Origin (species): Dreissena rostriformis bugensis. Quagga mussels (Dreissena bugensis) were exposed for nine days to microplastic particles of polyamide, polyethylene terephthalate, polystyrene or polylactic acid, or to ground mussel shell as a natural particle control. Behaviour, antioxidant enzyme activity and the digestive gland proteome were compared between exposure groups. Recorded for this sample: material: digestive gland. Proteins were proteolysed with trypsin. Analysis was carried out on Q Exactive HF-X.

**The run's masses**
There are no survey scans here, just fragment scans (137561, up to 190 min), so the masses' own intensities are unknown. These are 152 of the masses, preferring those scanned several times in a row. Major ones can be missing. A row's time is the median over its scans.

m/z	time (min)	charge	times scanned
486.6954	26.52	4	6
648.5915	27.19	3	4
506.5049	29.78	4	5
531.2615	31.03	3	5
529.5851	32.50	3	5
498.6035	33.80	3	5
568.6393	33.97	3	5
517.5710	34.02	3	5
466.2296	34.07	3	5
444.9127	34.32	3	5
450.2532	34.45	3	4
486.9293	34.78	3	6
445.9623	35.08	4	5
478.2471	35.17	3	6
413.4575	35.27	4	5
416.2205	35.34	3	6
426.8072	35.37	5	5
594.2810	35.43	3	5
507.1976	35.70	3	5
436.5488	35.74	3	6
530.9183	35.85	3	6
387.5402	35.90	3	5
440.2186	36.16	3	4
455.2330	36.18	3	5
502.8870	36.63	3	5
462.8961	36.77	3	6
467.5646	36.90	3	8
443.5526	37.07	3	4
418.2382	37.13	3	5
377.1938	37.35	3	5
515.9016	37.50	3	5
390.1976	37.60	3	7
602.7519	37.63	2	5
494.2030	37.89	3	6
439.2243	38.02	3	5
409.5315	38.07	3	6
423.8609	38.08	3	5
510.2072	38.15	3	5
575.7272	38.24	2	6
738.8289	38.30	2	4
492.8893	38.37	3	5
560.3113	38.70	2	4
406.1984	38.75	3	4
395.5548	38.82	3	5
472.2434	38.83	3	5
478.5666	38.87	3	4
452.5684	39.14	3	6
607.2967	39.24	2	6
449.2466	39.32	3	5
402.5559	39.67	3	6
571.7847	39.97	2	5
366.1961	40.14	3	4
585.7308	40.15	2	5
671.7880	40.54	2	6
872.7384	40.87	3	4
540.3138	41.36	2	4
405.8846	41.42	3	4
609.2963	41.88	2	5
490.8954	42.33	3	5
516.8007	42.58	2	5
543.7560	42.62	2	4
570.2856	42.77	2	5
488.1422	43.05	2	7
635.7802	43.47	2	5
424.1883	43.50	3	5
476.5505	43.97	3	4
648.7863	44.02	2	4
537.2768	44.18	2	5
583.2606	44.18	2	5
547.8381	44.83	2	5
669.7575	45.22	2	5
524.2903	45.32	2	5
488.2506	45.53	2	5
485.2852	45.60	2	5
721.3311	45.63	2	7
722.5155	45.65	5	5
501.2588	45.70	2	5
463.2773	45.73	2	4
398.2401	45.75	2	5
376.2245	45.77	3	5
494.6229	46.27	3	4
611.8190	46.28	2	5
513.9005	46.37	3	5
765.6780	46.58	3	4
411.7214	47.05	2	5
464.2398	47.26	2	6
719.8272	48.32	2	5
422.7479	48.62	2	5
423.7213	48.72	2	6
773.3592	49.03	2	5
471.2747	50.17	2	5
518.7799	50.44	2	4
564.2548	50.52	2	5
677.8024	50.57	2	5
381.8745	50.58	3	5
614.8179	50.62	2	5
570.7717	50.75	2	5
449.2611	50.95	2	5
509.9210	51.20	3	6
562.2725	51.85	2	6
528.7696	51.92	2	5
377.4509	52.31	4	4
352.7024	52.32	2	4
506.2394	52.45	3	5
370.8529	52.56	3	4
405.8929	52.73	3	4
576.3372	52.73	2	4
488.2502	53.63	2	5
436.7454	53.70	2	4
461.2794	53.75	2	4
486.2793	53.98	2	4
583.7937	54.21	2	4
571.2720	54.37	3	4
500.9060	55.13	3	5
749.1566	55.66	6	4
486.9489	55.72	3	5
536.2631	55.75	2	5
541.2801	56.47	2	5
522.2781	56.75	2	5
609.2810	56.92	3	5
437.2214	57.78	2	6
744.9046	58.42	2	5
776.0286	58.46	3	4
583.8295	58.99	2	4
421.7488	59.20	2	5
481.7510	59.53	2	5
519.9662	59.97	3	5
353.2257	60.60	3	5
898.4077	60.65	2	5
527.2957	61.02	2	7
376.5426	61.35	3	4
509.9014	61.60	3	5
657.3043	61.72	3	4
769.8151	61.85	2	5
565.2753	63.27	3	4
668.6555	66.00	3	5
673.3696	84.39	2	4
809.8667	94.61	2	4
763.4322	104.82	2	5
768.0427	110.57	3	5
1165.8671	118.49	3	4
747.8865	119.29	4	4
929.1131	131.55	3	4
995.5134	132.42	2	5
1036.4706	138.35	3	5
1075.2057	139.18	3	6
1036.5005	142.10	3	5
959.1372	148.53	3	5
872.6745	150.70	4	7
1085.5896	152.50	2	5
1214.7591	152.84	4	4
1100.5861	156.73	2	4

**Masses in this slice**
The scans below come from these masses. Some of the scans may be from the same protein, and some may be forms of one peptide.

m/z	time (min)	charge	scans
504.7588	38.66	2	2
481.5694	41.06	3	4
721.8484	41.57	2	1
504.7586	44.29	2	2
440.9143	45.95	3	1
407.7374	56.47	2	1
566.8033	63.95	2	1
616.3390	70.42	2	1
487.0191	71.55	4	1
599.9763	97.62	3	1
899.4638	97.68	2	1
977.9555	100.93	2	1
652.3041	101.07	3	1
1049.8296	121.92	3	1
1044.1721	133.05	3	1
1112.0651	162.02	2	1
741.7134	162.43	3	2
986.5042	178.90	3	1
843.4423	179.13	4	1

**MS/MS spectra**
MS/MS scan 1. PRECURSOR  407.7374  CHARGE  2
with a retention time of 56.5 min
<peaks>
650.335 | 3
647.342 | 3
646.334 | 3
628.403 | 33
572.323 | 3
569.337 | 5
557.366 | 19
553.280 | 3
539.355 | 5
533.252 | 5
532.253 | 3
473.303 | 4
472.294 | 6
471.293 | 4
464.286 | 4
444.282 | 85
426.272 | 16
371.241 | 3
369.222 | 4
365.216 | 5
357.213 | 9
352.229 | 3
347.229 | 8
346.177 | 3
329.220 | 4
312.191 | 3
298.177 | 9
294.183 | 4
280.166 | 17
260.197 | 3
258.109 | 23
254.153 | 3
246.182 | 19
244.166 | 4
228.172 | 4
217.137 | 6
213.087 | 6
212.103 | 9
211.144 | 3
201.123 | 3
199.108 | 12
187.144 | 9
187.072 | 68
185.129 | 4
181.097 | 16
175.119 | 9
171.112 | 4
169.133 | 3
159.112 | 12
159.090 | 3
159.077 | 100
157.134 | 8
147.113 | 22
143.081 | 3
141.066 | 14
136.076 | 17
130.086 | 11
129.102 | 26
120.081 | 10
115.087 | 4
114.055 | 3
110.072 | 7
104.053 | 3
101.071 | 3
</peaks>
ID: DAALPTVK
Estimated confidence: very strong, 99%
Peak labels: {"y1+": 147.113, "y2+": 246.182, "y3+": 347.229, "y4+": 444.282, "y5+": 557.366, "y6+": 628.403, "b2+": 187.072, "b3+": 258.109, "y1-H2O+": 129.102, "y1-NH3+": 130.086, "y2-H2O+": 228.172, "y3-H2O+": 329.220, "y4-H2O+": 426.272, "y5-H2O+": 539.355, "a2+": 159.077, "internal-AA-CO": 115.087, "internal-AA": 143.081, "internal-AL-CO": 157.134, "internal-PT-CO": 171.112, "internal-PT-H2O": 181.097, "internal-AL": 185.129, "internal-PT": 199.108, "internal-TV": 201.123, "internal-LP": 211.144, "internal-PTV-H2O": 280.166, "internal-LPT-H2O": 294.183, "internal-PTV": 298.177, "internal-LPT": 312.191}

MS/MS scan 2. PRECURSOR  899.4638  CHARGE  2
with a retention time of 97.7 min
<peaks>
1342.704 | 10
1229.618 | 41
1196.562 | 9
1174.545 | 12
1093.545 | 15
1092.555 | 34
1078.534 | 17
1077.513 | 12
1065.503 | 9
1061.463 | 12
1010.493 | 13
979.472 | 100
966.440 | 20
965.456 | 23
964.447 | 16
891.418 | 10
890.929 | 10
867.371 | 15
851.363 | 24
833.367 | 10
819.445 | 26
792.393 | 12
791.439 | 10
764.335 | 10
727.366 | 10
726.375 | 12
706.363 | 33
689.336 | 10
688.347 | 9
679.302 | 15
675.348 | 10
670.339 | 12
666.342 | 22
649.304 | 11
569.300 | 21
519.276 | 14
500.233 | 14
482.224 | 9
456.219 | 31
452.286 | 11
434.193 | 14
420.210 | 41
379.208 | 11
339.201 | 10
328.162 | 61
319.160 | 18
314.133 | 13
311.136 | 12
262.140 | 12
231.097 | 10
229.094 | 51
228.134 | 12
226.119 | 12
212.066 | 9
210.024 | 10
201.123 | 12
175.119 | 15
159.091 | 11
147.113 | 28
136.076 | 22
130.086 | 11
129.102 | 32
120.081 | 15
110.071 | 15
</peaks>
ID: NNVQIHLPTDFVTGDK
Estimated confidence: very strong, 99%
Peak labels: {"y1+": 147.113, "y2+": 262.140, "y3+": 319.160, "y4+": 420.210, "y5+": 519.276, "y6+": 666.342, "y9+": 979.472, "y10+": 1092.555, "y11+": 1229.618, "y12+": 1342.704, "b2+": 229.094, "b3+": 328.162, "b4+": 456.219, "b5+": 569.300, "b6+": 706.363, "b7+": 819.445, "y1-H2O+": 129.102, "y1-NH3+": 130.086, "y13-NH3++": 727.366, "b2-NH3+": 212.066, "b3-NH3+": 311.136, "b6-H2O+": 688.347, "b6-NH3+": 689.336, "internal-VT": 201.123, "internal-VQ": 228.134, "internal-PTD": 314.133, "internal-QIH": 379.208, "Imm-H": 110.071, "Imm-F": 120.081}

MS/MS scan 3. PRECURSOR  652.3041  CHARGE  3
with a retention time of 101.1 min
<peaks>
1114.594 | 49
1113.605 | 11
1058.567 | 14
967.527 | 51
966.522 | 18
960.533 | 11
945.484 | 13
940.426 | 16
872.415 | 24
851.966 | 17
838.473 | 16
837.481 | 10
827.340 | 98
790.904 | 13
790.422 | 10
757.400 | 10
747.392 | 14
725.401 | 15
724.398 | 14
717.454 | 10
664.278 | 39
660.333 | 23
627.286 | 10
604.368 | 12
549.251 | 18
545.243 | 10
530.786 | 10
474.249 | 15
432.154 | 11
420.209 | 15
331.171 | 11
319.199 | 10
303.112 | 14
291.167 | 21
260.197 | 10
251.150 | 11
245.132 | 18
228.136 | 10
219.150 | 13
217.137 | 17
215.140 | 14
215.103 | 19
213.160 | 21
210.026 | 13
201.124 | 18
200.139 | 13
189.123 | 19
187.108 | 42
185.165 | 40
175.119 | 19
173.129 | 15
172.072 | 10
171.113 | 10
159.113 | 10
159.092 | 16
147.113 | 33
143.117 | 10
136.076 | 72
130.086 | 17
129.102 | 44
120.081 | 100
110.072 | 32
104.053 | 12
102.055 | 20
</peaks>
ID: VLNGMEIGNSLYDEEGSK
Estimated confidence: very strong, 99%
Peak labels: {"y1+": 147.113, "y3+": 291.167, "y4+": 420.209, "y5+": 549.251, "y6+": 664.278, "y7+": 827.340, "y8+": 940.426, "b2+": 213.160, "y1-H2O+": 129.102, "y1-NH3+": 130.086, "b6-NH3+": 627.286, "a2+": 185.165, "internal-NGM": 303.112, "internal-NGME": 432.154, "Imm-E": 102.055, "Imm-M": 104.053, "Imm-Y": 136.076}

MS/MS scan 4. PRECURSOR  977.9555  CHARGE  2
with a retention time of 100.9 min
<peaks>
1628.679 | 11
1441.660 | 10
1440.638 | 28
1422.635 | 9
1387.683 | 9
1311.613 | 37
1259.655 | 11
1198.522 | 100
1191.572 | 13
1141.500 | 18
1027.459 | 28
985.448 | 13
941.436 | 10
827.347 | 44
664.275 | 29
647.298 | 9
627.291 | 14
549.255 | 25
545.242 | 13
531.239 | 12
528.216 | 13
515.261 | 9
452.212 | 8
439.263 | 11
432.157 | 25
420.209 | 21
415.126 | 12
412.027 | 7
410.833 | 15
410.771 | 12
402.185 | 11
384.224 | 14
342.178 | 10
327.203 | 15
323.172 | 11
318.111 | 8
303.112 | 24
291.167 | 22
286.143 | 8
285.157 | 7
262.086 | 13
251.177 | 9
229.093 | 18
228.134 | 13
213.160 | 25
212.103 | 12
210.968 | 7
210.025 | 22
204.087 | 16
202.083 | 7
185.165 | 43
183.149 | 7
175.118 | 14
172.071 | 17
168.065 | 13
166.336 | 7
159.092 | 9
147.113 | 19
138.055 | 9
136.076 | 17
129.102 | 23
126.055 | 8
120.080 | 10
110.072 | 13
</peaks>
Same neutral mass as scan 3, at another charge and at about the same time. Shared peaks include that scan's b2+, y1+, y3+, y4+, y5+, y6+ and y7+.
ID: VLNGMEIGNSLYDEEGSK
Estimated confidence: very strong, 99%
Peak labels: {"y1+": 147.113, "y3+": 291.167, "y4+": 420.209, "y5+": 549.255, "y6+": 664.275, "y7+": 827.347, "y9+": 1027.459, "y10+": 1141.500, "y11+": 1198.522, "y12+": 1311.613, "y13+": 1440.638, "b2+": 213.160, "b3+": 327.203, "b4+": 384.224, "b5+": 515.261, "y1-H2O+": 129.102, "y5-H2O+": 531.239, "y12-H2O++": 647.298, "y13-H2O+": 1422.635, "a2+": 185.165, "internal-NG": 172.071, "internal-NS": 202.083, "internal-LN": 228.134, "internal-LNG": 285.157, "internal-NGM": 303.112, "internal-GME": 318.111, "internal-NGME": 432.157, "Imm-Y": 136.076}

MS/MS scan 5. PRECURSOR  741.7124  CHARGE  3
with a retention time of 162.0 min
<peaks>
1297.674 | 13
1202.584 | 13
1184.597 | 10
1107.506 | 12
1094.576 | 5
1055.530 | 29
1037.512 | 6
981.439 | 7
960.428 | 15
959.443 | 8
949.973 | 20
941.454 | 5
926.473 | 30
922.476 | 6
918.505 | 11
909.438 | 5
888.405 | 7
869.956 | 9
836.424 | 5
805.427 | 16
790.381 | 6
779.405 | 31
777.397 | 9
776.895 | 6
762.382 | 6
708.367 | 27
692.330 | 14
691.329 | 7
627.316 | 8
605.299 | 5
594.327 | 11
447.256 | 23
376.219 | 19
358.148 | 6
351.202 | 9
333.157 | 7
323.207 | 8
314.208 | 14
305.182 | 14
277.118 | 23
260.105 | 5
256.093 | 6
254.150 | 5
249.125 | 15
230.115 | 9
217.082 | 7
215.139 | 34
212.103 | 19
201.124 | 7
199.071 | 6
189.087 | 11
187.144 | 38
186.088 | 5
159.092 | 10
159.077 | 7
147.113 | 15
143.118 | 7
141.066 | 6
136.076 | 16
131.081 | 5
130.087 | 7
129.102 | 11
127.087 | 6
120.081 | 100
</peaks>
ID: TIVWNGPPGVFEFANFAAGTK
Estimated confidence: very strong, 99%
Peak labels: {"y1+": 147.113, "y3+": 305.182, "y4+": 376.219, "y5+": 447.256, "y6+": 594.327, "y7+": 708.367, "y8+": 779.405, "y9+": 926.473, "y11+": 1202.584, "y15++": 776.895, "b2+": 215.139, "b3+": 314.208, "b9+": 922.476, "y1-H2O+": 129.102, "y1-NH3+": 130.087, "y8-NH3+": 762.382, "y9-NH3+": 909.438, "y10-H2O+": 1037.512, "a2+": 187.144, "internal-GT-CO": 131.081, "internal-GT-H2O": 141.066, "internal-GT": 159.077, "internal-AN": 186.088, "internal-AGT-H2O": 212.103, "internal-AGT": 230.115, "internal-FE-CO": 249.125, "internal-PGV": 254.150, "internal-FE": 277.118, "internal-FAN": 333.157, "internal-PPGV": 351.202, "internal-PPGVFE": 627.316, "Imm-F": 120.081, "Imm-W": 159.092, "y15++ iso1": 777.397}

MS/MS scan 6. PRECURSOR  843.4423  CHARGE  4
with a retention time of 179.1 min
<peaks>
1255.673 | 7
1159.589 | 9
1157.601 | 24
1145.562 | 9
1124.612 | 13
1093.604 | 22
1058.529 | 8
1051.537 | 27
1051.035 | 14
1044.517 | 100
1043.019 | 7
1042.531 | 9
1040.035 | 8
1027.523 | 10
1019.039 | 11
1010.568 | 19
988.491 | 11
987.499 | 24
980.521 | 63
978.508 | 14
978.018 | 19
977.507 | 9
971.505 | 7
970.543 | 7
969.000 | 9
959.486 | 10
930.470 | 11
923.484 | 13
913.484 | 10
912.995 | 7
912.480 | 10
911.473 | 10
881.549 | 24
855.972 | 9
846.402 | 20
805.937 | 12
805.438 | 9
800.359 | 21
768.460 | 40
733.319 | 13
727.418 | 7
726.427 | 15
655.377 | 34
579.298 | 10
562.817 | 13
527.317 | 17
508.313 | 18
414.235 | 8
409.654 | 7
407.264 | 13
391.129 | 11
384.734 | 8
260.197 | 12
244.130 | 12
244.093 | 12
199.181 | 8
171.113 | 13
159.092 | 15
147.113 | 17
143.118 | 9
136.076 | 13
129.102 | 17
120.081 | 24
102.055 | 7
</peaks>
ID: VADKIQLIENMLDKVNEM[Oxidation]IIGGGM[Oxidation]AFTFLK
Estimated confidence: very strong, 99%
Peak labels: {"y1+": 147.113, "y2+": 260.197, "y3+": 407.264, "y4+": 508.313, "y6+": 726.427, "y8+": 930.470, "y9+": 987.499, "y10+": 1044.517, "y11+": 1157.601, "y11++": 579.298, "y19++": 1058.529, "b2+": 171.113, "b4+": 414.235, "b5+": 527.317, "b6+": 655.377, "b7+": 768.460, "b7++": 384.734, "b8+": 881.549, "b10++": 562.817, "b11+": 1255.673, "b15++": 855.972, "b16++": 912.995, "b17++": 977.507, "b18++": 1051.035, "y1-H2O+": 129.102, "y10-CH4SO+": 980.521, "y11-CH4SO+": 1093.604, "b17-NH3++": 969.000, "b18-NH3++": 1042.531, "a2+": 143.118, "internal-EN": 244.093, "internal-DK": 244.130, "internal-NEM[Oxidation]": 391.129, "Imm-E": 102.055, "Imm-F": 120.081, "b18++ iso1": 1051.537}

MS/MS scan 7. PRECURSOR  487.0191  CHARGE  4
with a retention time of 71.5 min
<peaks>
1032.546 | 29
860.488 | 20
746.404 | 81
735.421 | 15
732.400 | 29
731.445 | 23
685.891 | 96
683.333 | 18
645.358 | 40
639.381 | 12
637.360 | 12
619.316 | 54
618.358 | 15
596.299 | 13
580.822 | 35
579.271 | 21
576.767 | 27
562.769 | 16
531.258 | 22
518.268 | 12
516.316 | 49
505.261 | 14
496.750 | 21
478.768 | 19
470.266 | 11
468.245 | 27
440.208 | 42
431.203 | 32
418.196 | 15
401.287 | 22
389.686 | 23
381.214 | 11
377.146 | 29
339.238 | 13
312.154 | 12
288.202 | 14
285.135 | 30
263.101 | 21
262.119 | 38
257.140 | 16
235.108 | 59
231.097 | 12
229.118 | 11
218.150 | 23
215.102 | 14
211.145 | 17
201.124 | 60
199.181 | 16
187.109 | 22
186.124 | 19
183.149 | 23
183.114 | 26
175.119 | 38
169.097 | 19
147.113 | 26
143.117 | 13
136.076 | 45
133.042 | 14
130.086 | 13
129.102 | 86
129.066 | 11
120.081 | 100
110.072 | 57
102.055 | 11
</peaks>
ID: VDFNVPLKGDKITNTQR
Estimated confidence: very strong, 99%
Peak labels: {"y1+": 175.119, "y4+": 518.268, "y5+": 619.316, "y6+": 732.400, "y7+": 860.488, "y9+": 1032.546, "y10++": 580.822, "y11++": 637.360, "y12++": 685.891, "y13++": 735.421, "b2+": 215.102, "a2+": 187.109, "internal-PLK": 339.238, "internal-DFN": 377.146, "internal-PLKGDK": 639.381, "Imm-F": 120.081}

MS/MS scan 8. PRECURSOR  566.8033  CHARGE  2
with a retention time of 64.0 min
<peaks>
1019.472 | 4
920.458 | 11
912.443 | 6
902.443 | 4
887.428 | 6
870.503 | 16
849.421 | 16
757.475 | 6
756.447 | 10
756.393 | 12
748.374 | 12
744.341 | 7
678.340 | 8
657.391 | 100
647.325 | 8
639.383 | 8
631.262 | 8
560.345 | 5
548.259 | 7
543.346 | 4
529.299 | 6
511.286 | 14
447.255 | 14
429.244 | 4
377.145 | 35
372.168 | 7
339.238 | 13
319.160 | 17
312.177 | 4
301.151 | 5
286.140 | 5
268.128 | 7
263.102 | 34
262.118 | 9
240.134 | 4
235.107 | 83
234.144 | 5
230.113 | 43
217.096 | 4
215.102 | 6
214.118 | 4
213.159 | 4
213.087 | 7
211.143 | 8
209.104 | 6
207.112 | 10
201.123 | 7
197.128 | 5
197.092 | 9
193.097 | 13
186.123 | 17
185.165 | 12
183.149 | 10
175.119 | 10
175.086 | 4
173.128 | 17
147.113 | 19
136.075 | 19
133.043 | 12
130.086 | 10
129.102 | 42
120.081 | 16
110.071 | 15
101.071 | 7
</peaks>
ID: DFNVPLKGDK
Estimated confidence: very strong, 99%
Peak labels: {"y1+": 147.113, "y3+": 319.160, "y4+": 447.255, "y6+": 657.391, "y8+": 870.503, "b2+": 263.102, "b3+": 377.145, "y1-H2O+": 129.102, "y1-NH3+": 130.086, "y3-H2O+": 301.151, "y4-H2O+": 429.244, "y6-H2O+": 639.383, "a2+": 235.107, "internal-PL-CO": 183.149, "internal-KG": 186.123, "internal-VP": 197.128, "internal-PL": 211.143, "internal-NV": 214.118, "internal-FN": 262.118, "internal-PLK": 339.238, "internal-PLKGD": 511.286, "Imm-F": 120.081}

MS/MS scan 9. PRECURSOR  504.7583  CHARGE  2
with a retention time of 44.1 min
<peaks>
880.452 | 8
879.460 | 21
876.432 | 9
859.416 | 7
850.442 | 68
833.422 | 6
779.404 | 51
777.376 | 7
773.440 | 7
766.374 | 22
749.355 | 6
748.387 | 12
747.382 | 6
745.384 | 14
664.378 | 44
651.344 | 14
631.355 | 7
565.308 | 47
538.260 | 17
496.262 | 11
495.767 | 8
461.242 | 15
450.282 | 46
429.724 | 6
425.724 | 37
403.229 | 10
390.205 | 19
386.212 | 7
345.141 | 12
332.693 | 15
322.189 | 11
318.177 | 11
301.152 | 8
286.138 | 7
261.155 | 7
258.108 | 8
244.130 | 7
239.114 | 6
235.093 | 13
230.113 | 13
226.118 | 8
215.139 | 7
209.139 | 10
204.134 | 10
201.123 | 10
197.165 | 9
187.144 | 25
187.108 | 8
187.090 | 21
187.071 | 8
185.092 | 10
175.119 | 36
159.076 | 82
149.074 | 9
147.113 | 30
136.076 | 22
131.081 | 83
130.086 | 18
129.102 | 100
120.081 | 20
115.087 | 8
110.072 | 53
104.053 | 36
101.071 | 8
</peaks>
ID: SAADVDKFR
Estimated confidence: very strong, 99%
Peak labels: {"y1+": 175.119, "y2+": 322.189, "y3+": 450.282, "y4+": 565.308, "y5+": 664.378, "y5++": 332.693, "y6+": 779.404, "y6++": 390.205, "y7+": 850.442, "y7++": 425.724, "y8++": 461.242, "b2+": 159.076, "b3+": 230.113, "b4+": 345.141, "y7-NH3+": 833.422, "a2+": 131.081, "internal-AD": 187.071, "internal-DK": 244.130, "internal-AAD": 258.108, "internal-ADV": 286.138, "Imm-F": 120.081}

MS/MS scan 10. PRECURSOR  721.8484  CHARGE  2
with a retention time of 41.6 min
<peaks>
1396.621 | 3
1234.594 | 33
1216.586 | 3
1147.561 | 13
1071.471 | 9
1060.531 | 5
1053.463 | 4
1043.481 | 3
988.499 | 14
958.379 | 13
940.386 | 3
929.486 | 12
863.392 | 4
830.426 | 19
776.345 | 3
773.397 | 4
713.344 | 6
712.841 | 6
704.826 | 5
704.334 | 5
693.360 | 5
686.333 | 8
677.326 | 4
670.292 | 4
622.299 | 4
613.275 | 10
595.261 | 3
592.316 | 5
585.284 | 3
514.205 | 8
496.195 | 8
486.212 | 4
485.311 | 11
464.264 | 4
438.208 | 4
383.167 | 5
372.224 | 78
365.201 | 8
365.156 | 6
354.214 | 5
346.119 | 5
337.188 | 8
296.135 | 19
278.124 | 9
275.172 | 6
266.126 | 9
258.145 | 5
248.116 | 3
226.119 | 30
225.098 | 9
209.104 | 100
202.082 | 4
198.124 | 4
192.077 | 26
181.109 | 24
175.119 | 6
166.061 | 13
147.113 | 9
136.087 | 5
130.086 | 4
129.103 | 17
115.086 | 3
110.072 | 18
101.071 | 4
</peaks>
ID: AHSSMVGC[Carbamidomethyl]QLPQK
Estimated confidence: very strong, 99%
Peak labels: {"y1+": 147.113, "y2+": 275.172, "y3+": 372.224, "y4+": 485.311, "y6+": 773.397, "y7+": 830.426, "y8+": 929.486, "y9+": 1060.531, "y10+": 1147.561, "y11+": 1234.594, "y12++": 686.333, "b2+": 209.104, "b3+": 296.135, "b4+": 383.167, "b5+": 514.205, "b6+": 613.275, "b7+": 670.292, "b9+": 958.379, "b10+": 1071.471, "y1-H2O+": 129.103, "y1-NH3+": 130.086, "y2-NH3+": 258.145, "y3-H2O+": 354.214, "y11-H2O+": 1216.586, "y12-H2O++": 677.326, "b3-H2O+": 278.124, "b4-H2O+": 365.156, "b5-H2O+": 496.195, "b6-H2O+": 595.261, "b9-H2O+": 940.386, "b10-H2O+": 1053.463, "a2+": 181.109, "a5+": 486.212, "a6+": 585.284, "a10+": 1043.481, "prec-H2O++": 712.841, "internal-PQ-CO": 198.124, "internal-HS": 225.098, "internal-PQ": 226.119, "internal-GC[Carbamidomethyl]Q": 346.119, "Imm-Q": 101.071, "Imm-H": 110.072, "prec-H2O++ iso1": 713.344}

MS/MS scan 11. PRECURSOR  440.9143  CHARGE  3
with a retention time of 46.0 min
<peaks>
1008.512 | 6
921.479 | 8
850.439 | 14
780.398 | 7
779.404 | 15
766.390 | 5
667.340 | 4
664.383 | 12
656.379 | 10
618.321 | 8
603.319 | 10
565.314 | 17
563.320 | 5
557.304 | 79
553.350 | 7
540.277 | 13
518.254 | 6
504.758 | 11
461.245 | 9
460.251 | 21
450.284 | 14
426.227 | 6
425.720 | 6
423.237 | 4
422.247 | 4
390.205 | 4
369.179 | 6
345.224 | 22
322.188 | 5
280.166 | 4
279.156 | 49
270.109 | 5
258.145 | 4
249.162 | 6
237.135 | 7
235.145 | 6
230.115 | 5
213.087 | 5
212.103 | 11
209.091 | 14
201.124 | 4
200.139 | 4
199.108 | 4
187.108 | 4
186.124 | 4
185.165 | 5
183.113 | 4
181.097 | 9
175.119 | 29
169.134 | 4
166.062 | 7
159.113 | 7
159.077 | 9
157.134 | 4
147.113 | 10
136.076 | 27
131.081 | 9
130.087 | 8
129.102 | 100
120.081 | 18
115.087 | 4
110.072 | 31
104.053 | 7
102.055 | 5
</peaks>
Relative to scan 9, the neutral mass is about 312.22 Da heavier. The peaks in common include that scan's y3+, y4+, y5+, y6+, y6++, y7+, y7++ and y8++.
ID: IKASAADVDKFR
Estimated confidence: very strong, 99%
Peak labels: {"y1+": 175.119, "y2+": 322.188, "y3+": 450.284, "y4+": 565.314, "y5+": 664.383, "y6+": 779.404, "y6++": 390.205, "y7+": 850.439, "y7++": 425.720, "y8+": 921.479, "y8++": 461.245, "y9+": 1008.512, "y9++": 504.758, "y10++": 540.277, "internal-ASA-H2O": 212.103, "internal-ASA": 230.115, "Imm-F": 120.081}

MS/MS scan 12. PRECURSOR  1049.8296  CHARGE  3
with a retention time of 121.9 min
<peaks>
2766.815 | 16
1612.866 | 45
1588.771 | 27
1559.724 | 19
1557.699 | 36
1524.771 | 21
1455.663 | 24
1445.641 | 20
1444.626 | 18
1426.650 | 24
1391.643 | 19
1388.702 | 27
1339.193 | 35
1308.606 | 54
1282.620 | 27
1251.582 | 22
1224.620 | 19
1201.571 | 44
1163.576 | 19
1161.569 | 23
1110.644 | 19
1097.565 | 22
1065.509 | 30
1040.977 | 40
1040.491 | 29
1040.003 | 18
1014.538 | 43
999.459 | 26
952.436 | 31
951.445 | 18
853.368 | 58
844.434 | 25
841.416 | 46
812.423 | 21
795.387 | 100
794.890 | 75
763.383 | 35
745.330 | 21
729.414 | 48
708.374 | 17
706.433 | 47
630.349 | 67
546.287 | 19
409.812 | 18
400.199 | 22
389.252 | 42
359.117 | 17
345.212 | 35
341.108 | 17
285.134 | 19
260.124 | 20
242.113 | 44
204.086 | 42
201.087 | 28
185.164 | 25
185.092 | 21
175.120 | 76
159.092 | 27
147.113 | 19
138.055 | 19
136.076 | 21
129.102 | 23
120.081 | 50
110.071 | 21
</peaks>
ID: FAEDATVGHADVSSGIPSGWM[Oxidation]GLDVGPESIK isolated at M+2
Estimated confidence: moderate, 80%
Not ruled out: FAEDATVGHADVSSGIP[Oxidation]SGWMGLDVGPESIK isolated at M+2 (very weak, 5%)
Peak labels for the leading candidate: {"y1+": 147.113, "y6+": 630.349, "y7+": 729.414, "y8+": 844.434, "y10+": 1014.538, "y11+": 1161.569, "y15+": 1588.771, "y15++": 794.890, "b10+": 999.459, "b15+": 1444.626, "b16+": 1557.699, "y1-H2O+": 129.102, "y15-CH4SO+": 1524.771, "y21-NH3++": 1065.509, "y29-NH3++": 1455.663, "b15-H2O+": 1426.650, "internal-PSG": 242.113, "Imm-H": 110.071, "Imm-F": 120.081, "Imm-W": 159.092, "y15++ iso1": 795.387, "b15+ iso1": 1445.641}

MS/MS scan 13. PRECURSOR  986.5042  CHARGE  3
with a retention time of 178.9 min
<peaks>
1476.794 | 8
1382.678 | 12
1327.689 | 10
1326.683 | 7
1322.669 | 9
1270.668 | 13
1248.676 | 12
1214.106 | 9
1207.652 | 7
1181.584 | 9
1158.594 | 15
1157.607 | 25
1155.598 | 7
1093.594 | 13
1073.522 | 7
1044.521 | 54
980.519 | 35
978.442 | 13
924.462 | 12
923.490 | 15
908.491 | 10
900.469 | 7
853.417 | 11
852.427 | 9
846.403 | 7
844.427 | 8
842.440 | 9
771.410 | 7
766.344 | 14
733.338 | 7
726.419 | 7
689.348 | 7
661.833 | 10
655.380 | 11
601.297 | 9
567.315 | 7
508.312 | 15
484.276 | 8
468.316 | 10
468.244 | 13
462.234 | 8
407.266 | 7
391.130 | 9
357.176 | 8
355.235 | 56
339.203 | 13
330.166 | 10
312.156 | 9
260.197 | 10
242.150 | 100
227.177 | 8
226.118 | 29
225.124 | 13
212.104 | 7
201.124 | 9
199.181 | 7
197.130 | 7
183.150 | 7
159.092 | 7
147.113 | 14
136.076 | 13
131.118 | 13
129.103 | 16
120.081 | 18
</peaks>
Against scan 6, the neutral mass is about 413.25 Da lighter. Shared peaks include scan 6's y1+, y2+, y3+, y4+, y6+, y10+ and y11+. Moved by the same mass, divided by the ion's charge: scan 6's b11+ to 842.440 (b7+ here), b18++ to 844.427 (b14++ here).
ID: IQLIENMLDKVNEM[Oxidation]IIGGGM[Oxidation]AFTFLK
Estimated confidence: moderate, 80%
Not ruled out: IQLIENM[Oxidation]LDKVNEMIIGGGM[Oxidation]AFTFLK (very weak, 10%)
Peak labels for the leading candidate: {"y1+": 147.113, "y2+": 260.197, "y3+": 407.266, "y4+": 508.312, "y5+": 655.380, "y6+": 726.419, "y10+": 1044.521, "y11+": 1157.607, "b2+": 242.150, "b3+": 355.235, "b4+": 468.316, "b7+": 842.440, "b14++": 844.427, "y1-H2O+": 129.103, "b2-NH3+": 225.124, "prec-H2O+++": 980.519, "internal-LI-CO": 199.181, "internal-LI": 227.177, "internal-IEN": 357.176, "internal-NEM[Oxidation]": 391.130, "internal-QLIE": 484.276, "Imm-F": 120.081}

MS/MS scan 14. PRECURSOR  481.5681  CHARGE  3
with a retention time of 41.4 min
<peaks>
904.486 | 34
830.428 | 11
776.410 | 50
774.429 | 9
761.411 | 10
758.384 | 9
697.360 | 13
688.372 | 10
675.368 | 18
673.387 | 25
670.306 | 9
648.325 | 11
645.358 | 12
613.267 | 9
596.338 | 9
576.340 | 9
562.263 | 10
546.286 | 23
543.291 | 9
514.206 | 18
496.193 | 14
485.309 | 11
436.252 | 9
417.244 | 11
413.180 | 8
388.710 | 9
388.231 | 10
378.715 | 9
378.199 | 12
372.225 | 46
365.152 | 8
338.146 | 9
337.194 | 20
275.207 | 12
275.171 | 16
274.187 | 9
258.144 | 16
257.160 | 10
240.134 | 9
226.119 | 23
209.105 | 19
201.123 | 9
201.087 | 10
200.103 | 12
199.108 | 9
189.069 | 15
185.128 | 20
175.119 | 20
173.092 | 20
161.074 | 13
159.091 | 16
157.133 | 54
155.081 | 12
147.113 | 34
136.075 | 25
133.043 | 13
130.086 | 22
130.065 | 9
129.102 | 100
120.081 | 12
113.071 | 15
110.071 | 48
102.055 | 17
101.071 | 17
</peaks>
The same neutral mass as scan 10, at another charge and at about the same time. Shared peaks include that scan's b5+, b6+, b7+, y1+, y2+, y3+, y4+ and y7+.
ID: AHSSMVGC[Carbamidomethyl]QLPQK
Estimated confidence: very strong, 99%
Peak labels: {"y1+": 147.113, "y2+": 275.171, "y3+": 372.225, "y4+": 485.309, "y7+": 830.428, "b2+": 209.105, "b5+": 514.206, "b6+": 613.267, "b7+": 670.306, "y1-H2O+": 129.102, "y1-NH3+": 130.086, "y2-H2O+": 257.160, "y2-NH3+": 258.144, "y5-NH3+": 596.338, "b4-H2O+": 365.152, "b5-H2O+": 496.193, "Imm-Q": 101.071, "Imm-H": 110.071, "Imm-C(cam)": 133.043}

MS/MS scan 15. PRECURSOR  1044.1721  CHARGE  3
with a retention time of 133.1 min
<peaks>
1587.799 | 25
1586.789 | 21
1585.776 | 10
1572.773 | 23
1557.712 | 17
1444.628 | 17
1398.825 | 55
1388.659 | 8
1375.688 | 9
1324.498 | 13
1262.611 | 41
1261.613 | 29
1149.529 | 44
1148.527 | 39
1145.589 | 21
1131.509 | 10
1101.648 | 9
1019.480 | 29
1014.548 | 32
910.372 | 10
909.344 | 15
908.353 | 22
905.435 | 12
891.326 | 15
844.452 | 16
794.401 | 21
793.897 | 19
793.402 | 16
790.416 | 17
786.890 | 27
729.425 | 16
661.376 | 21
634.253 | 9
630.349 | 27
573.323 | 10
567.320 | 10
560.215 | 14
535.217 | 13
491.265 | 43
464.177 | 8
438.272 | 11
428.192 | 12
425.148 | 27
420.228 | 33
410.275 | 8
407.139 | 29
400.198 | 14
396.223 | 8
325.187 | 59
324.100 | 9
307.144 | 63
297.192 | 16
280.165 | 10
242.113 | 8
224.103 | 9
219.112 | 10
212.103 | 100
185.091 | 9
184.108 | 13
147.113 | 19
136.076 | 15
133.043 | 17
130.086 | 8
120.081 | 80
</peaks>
ID: FAEDATVGHADVSSGIPSGWMGLDVGPESIK isolated at M+1
Estimated confidence: strong, 90%
Peak labels: {"y1+": 147.113, "y5+": 573.323, "y6+": 630.349, "y7+": 729.425, "y8+": 844.452, "y10+": 1014.548, "y11+": 1145.589, "y15+": 1572.773, "y15++": 786.890, "b2+": 219.112, "b15+": 1444.628, "b16+": 1557.712, "y1-NH3+": 130.086, "internal-PSG-H2O": 224.103, "internal-PSG": 242.113, "internal-PSGW": 428.192, "Imm-F": 120.081}

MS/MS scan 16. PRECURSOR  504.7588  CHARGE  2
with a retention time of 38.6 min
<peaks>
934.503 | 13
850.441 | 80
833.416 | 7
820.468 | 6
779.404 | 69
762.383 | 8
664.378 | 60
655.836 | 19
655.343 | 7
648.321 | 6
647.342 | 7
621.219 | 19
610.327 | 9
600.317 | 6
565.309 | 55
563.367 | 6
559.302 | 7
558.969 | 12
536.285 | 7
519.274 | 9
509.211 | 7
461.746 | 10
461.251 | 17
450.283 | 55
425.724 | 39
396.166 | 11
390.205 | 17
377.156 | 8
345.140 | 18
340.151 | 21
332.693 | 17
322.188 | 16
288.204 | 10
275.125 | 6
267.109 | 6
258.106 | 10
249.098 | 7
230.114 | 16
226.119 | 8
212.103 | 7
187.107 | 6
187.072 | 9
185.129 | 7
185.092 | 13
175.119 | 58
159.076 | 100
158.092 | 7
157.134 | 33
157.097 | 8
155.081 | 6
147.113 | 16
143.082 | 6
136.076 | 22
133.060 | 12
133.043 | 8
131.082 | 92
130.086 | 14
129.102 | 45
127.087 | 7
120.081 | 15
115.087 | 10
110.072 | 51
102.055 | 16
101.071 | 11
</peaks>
Same precursor as scan 9, but 6 min earlier. Shared peaks include scan 9's y3+, y4+, y5+, y5++, y6+, y6++, y7+ and y7++.
ID: SAADVDKFR
Estimated confidence: very strong, 99%
Peak labels: {"y1+": 175.119, "y2+": 322.188, "y3+": 450.283, "y4+": 565.309, "y5+": 664.378, "y5++": 332.693, "y6+": 779.404, "y6++": 390.205, "y7+": 850.441, "y7++": 425.724, "b2+": 159.076, "b3+": 230.114, "b4+": 345.140, "y1-NH3+": 158.092, "y6-NH3+": 762.383, "y7-NH3+": 833.416, "b3-H2O+": 212.103, "a2+": 131.082, "internal-AA-CO": 115.087, "internal-AA": 143.082, "internal-AD": 187.072, "internal-AAD": 258.106, "Imm-F": 120.081}

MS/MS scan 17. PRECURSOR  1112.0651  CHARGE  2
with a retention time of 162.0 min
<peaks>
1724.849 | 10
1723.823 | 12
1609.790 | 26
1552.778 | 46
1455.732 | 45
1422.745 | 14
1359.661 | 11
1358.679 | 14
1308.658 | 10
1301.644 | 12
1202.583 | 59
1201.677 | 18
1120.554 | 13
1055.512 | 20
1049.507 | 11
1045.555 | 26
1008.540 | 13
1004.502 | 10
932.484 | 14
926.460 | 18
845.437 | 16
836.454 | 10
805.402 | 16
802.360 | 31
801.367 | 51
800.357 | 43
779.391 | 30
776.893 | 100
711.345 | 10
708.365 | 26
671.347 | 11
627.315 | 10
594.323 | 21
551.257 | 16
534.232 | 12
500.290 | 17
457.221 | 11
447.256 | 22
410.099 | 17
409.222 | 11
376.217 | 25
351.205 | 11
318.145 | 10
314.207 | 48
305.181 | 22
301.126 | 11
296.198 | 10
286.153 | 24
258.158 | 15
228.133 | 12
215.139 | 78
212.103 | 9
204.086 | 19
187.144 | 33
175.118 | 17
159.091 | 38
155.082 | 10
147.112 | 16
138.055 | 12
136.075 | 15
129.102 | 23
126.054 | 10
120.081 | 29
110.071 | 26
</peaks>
The same neutral mass as scan 5, at another charge and at about the same time. Shared peaks include scan 5's y3+, y4+, y5+, y6+, y7+, y9+, y11+ and y15++.
ID: TIVWNGPPGVFEFANFAAGTK
Estimated confidence: very strong, 99%
Peak labels: {"y1+": 147.112, "y3+": 305.181, "y4+": 376.217, "y5+": 447.256, "y6+": 594.323, "y7+": 708.365, "y9+": 926.460, "y10+": 1055.512, "y11+": 1202.583, "y12+": 1301.644, "y13+": 1358.679, "y14+": 1455.732, "y15+": 1552.778, "y15++": 776.893, "y16+": 1609.790, "y16++": 805.402, "y17+": 1723.823, "b2+": 215.139, "b3+": 314.207, "b4+": 500.290, "b6+": 671.347, "y1-H2O+": 129.102, "b3-H2O+": 296.198, "a2+": 187.144, "internal-GP": 155.082, "internal-VW-CO": 258.158, "internal-VW": 286.153, "internal-WN": 301.126, "internal-VWNG": 457.221, "internal-PPGVFE": 627.315, "Imm-F": 120.081, "Imm-W": 159.091}

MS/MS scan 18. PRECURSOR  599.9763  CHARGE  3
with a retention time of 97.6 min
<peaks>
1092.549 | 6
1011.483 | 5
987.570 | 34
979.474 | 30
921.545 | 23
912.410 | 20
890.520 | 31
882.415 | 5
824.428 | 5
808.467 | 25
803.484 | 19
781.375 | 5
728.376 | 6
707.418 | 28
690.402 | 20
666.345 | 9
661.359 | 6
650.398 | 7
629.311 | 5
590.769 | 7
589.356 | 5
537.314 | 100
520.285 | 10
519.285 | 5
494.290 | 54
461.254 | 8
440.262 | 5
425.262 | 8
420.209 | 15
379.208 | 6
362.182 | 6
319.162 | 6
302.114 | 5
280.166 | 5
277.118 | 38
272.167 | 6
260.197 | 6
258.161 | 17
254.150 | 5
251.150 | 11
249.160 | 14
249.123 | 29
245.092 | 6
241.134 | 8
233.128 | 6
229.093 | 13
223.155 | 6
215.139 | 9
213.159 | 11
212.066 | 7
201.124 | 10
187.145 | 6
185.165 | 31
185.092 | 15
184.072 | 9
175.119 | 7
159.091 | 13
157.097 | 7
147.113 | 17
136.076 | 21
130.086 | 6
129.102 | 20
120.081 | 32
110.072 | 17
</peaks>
Same neutral mass as scan 2, in a different charge state and at about the same time. The peaks in common include that scan's b2+, y1+, y3+, y4+, y6+, y9+ and y10+.
ID: NNVQIHLPTDFVTGDK
Estimated confidence: very strong, 99%
Peak labels: {"y1+": 147.113, "y3+": 319.162, "y4+": 420.209, "y6+": 666.345, "y7+": 781.375, "y8+": 882.415, "y9+": 979.474, "y10+": 1092.549, "b2+": 229.093, "y1-H2O+": 129.102, "y1-NH3+": 130.086, "b2-NH3+": 212.066, "Imm-H": 110.072, "Imm-F": 120.081}

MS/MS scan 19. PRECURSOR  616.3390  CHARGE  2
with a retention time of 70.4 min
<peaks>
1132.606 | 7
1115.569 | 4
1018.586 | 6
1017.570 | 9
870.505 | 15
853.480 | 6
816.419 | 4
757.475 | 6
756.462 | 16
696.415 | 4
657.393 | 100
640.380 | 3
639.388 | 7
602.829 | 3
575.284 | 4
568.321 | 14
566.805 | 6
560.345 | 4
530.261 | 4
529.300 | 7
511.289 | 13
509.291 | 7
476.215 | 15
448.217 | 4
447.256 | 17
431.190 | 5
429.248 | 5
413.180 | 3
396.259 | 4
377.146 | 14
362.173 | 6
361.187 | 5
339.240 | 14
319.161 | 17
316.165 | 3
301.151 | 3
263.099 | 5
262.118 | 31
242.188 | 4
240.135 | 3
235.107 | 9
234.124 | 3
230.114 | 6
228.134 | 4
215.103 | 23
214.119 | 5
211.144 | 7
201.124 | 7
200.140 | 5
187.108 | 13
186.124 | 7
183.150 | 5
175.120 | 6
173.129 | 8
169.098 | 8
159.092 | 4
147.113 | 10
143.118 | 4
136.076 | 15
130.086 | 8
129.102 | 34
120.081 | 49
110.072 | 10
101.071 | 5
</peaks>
Relative to scan 8, this peptide measures about 99.07 Da heavier. Recurring here: scan 8's y1+, y3+, y4+, y6+ and y8+. Shifted by that mass: scan 8's b2+ to 362.173 (b3+ here), b3+ to 476.215 (b4+ here).
ID: VDFNVPLKGDK
Estimated confidence: very strong, 99%
Peak labels: {"y1+": 147.113, "y3+": 319.161, "y4+": 447.256, "y5+": 560.345, "y6+": 657.393, "y7+": 756.462, "y8+": 870.505, "y9+": 1017.570, "y9++": 509.291, "y10+": 1132.606, "y10++": 566.805, "b2+": 215.103, "b3+": 362.173, "b4+": 476.215, "b5+": 575.284, "y1-H2O+": 129.102, "y1-NH3+": 130.086, "y3-H2O+": 301.151, "y4-H2O+": 429.248, "y6-H2O+": 639.388, "y8-NH3+": 853.480, "y10-NH3+": 1115.569, "a2+": 187.108, "a4+": 448.217, "internal-PL-CO": 183.150, "internal-KG": 186.124, "internal-PL": 211.144, "internal-NV": 214.119, "internal-FN-CO": 234.124, "internal-LK": 242.188, "internal-FN": 262.118, "internal-PLK": 339.240, "internal-FNV": 361.187, "internal-DFN": 377.146, "internal-PLKG": 396.259, "internal-PLKGD": 511.289, "Imm-F": 120.081}

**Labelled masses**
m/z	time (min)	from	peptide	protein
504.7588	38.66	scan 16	SAADVDKFR	Phosphoglycerate kinase (A0A9D4H9A4)
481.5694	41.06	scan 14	AHSSMVGC[Carbamidomethyl]QLPQK	Phosphoglycerate kinase (A0A9D4H9A4)
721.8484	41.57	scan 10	AHSSMVGC[Carbamidomethyl]QLPQK	Phosphoglycerate kinase (A0A9D4H9A4)
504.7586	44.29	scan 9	SAADVDKFR	Phosphoglycerate kinase (A0A9D4H9A4)
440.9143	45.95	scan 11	IKASAADVDKFR	Phosphoglycerate kinase (A0A9D4H9A4)
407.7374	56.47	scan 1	DAALPTVK	Phosphoglycerate kinase (A0A9D4H9A4)
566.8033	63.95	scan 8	DFNVPLKGDK	Phosphoglycerate kinase (A0A9D4H9A4)
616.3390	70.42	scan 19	VDFNVPLKGDK	Phosphoglycerate kinase (A0A9D4H9A4)
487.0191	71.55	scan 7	VDFNVPLKGDKITNTQR	Phosphoglycerate kinase (A0A9D4H9A4)
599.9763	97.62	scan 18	NNVQIHLPTDFVTGDK	Phosphoglycerate kinase (A0A9D4H9A4)
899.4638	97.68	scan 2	NNVQIHLPTDFVTGDK	Phosphoglycerate kinase (A0A9D4H9A4)
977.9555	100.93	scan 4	VLNGMEIGNSLYDEEGSK	Phosphoglycerate kinase (A0A9D4H9A4)
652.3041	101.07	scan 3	VLNGMEIGNSLYDEEGSK	Phosphoglycerate kinase (A0A9D4H9A4)
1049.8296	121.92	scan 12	FAEDATVGHADVSSGIPSGWM[Oxidation]GLDVGPESIK isolated at M+2 (site uncertain)	Phosphoglycerate kinase (A0A9D4H9A4)
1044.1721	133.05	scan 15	FAEDATVGHADVSSGIPSGWMGLDVGPESIK isolated at M+1	Phosphoglycerate kinase (A0A9D4H9A4)
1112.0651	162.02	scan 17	TIVWNGPPGVFEFANFAAGTK	Phosphoglycerate kinase (A0A9D4H9A4)
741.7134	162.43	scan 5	TIVWNGPPGVFEFANFAAGTK	Phosphoglycerate kinase (A0A9D4H9A4)
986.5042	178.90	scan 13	IQLIENMLDKVNEM[Oxidation]IIGGGM[Oxidation]AFTFLK (site uncertain)	Phosphoglycerate kinase (A0A9D4H9A4)
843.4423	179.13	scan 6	VADKIQLIENMLDKVNEM[Oxidation]IIGGGM[Oxidation]AFTFLK	Phosphoglycerate kinase (A0A9D4H9A4)

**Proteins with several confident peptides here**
- Scans 1, 2, 3, 4, 5, 6, 7, 8, 9, 10, 11, 12, 13, 14, 15, 16, 17, 18 and 19: 13 peptides of Phosphoglycerate kinase (DPMN_103136, A0A9D4H9A4, Dreissena polymorpha). These scans cover residues 22-38, 40-47, 138-149, 170-182, 215-262, 274-320 and 331-351 of its 415 residues.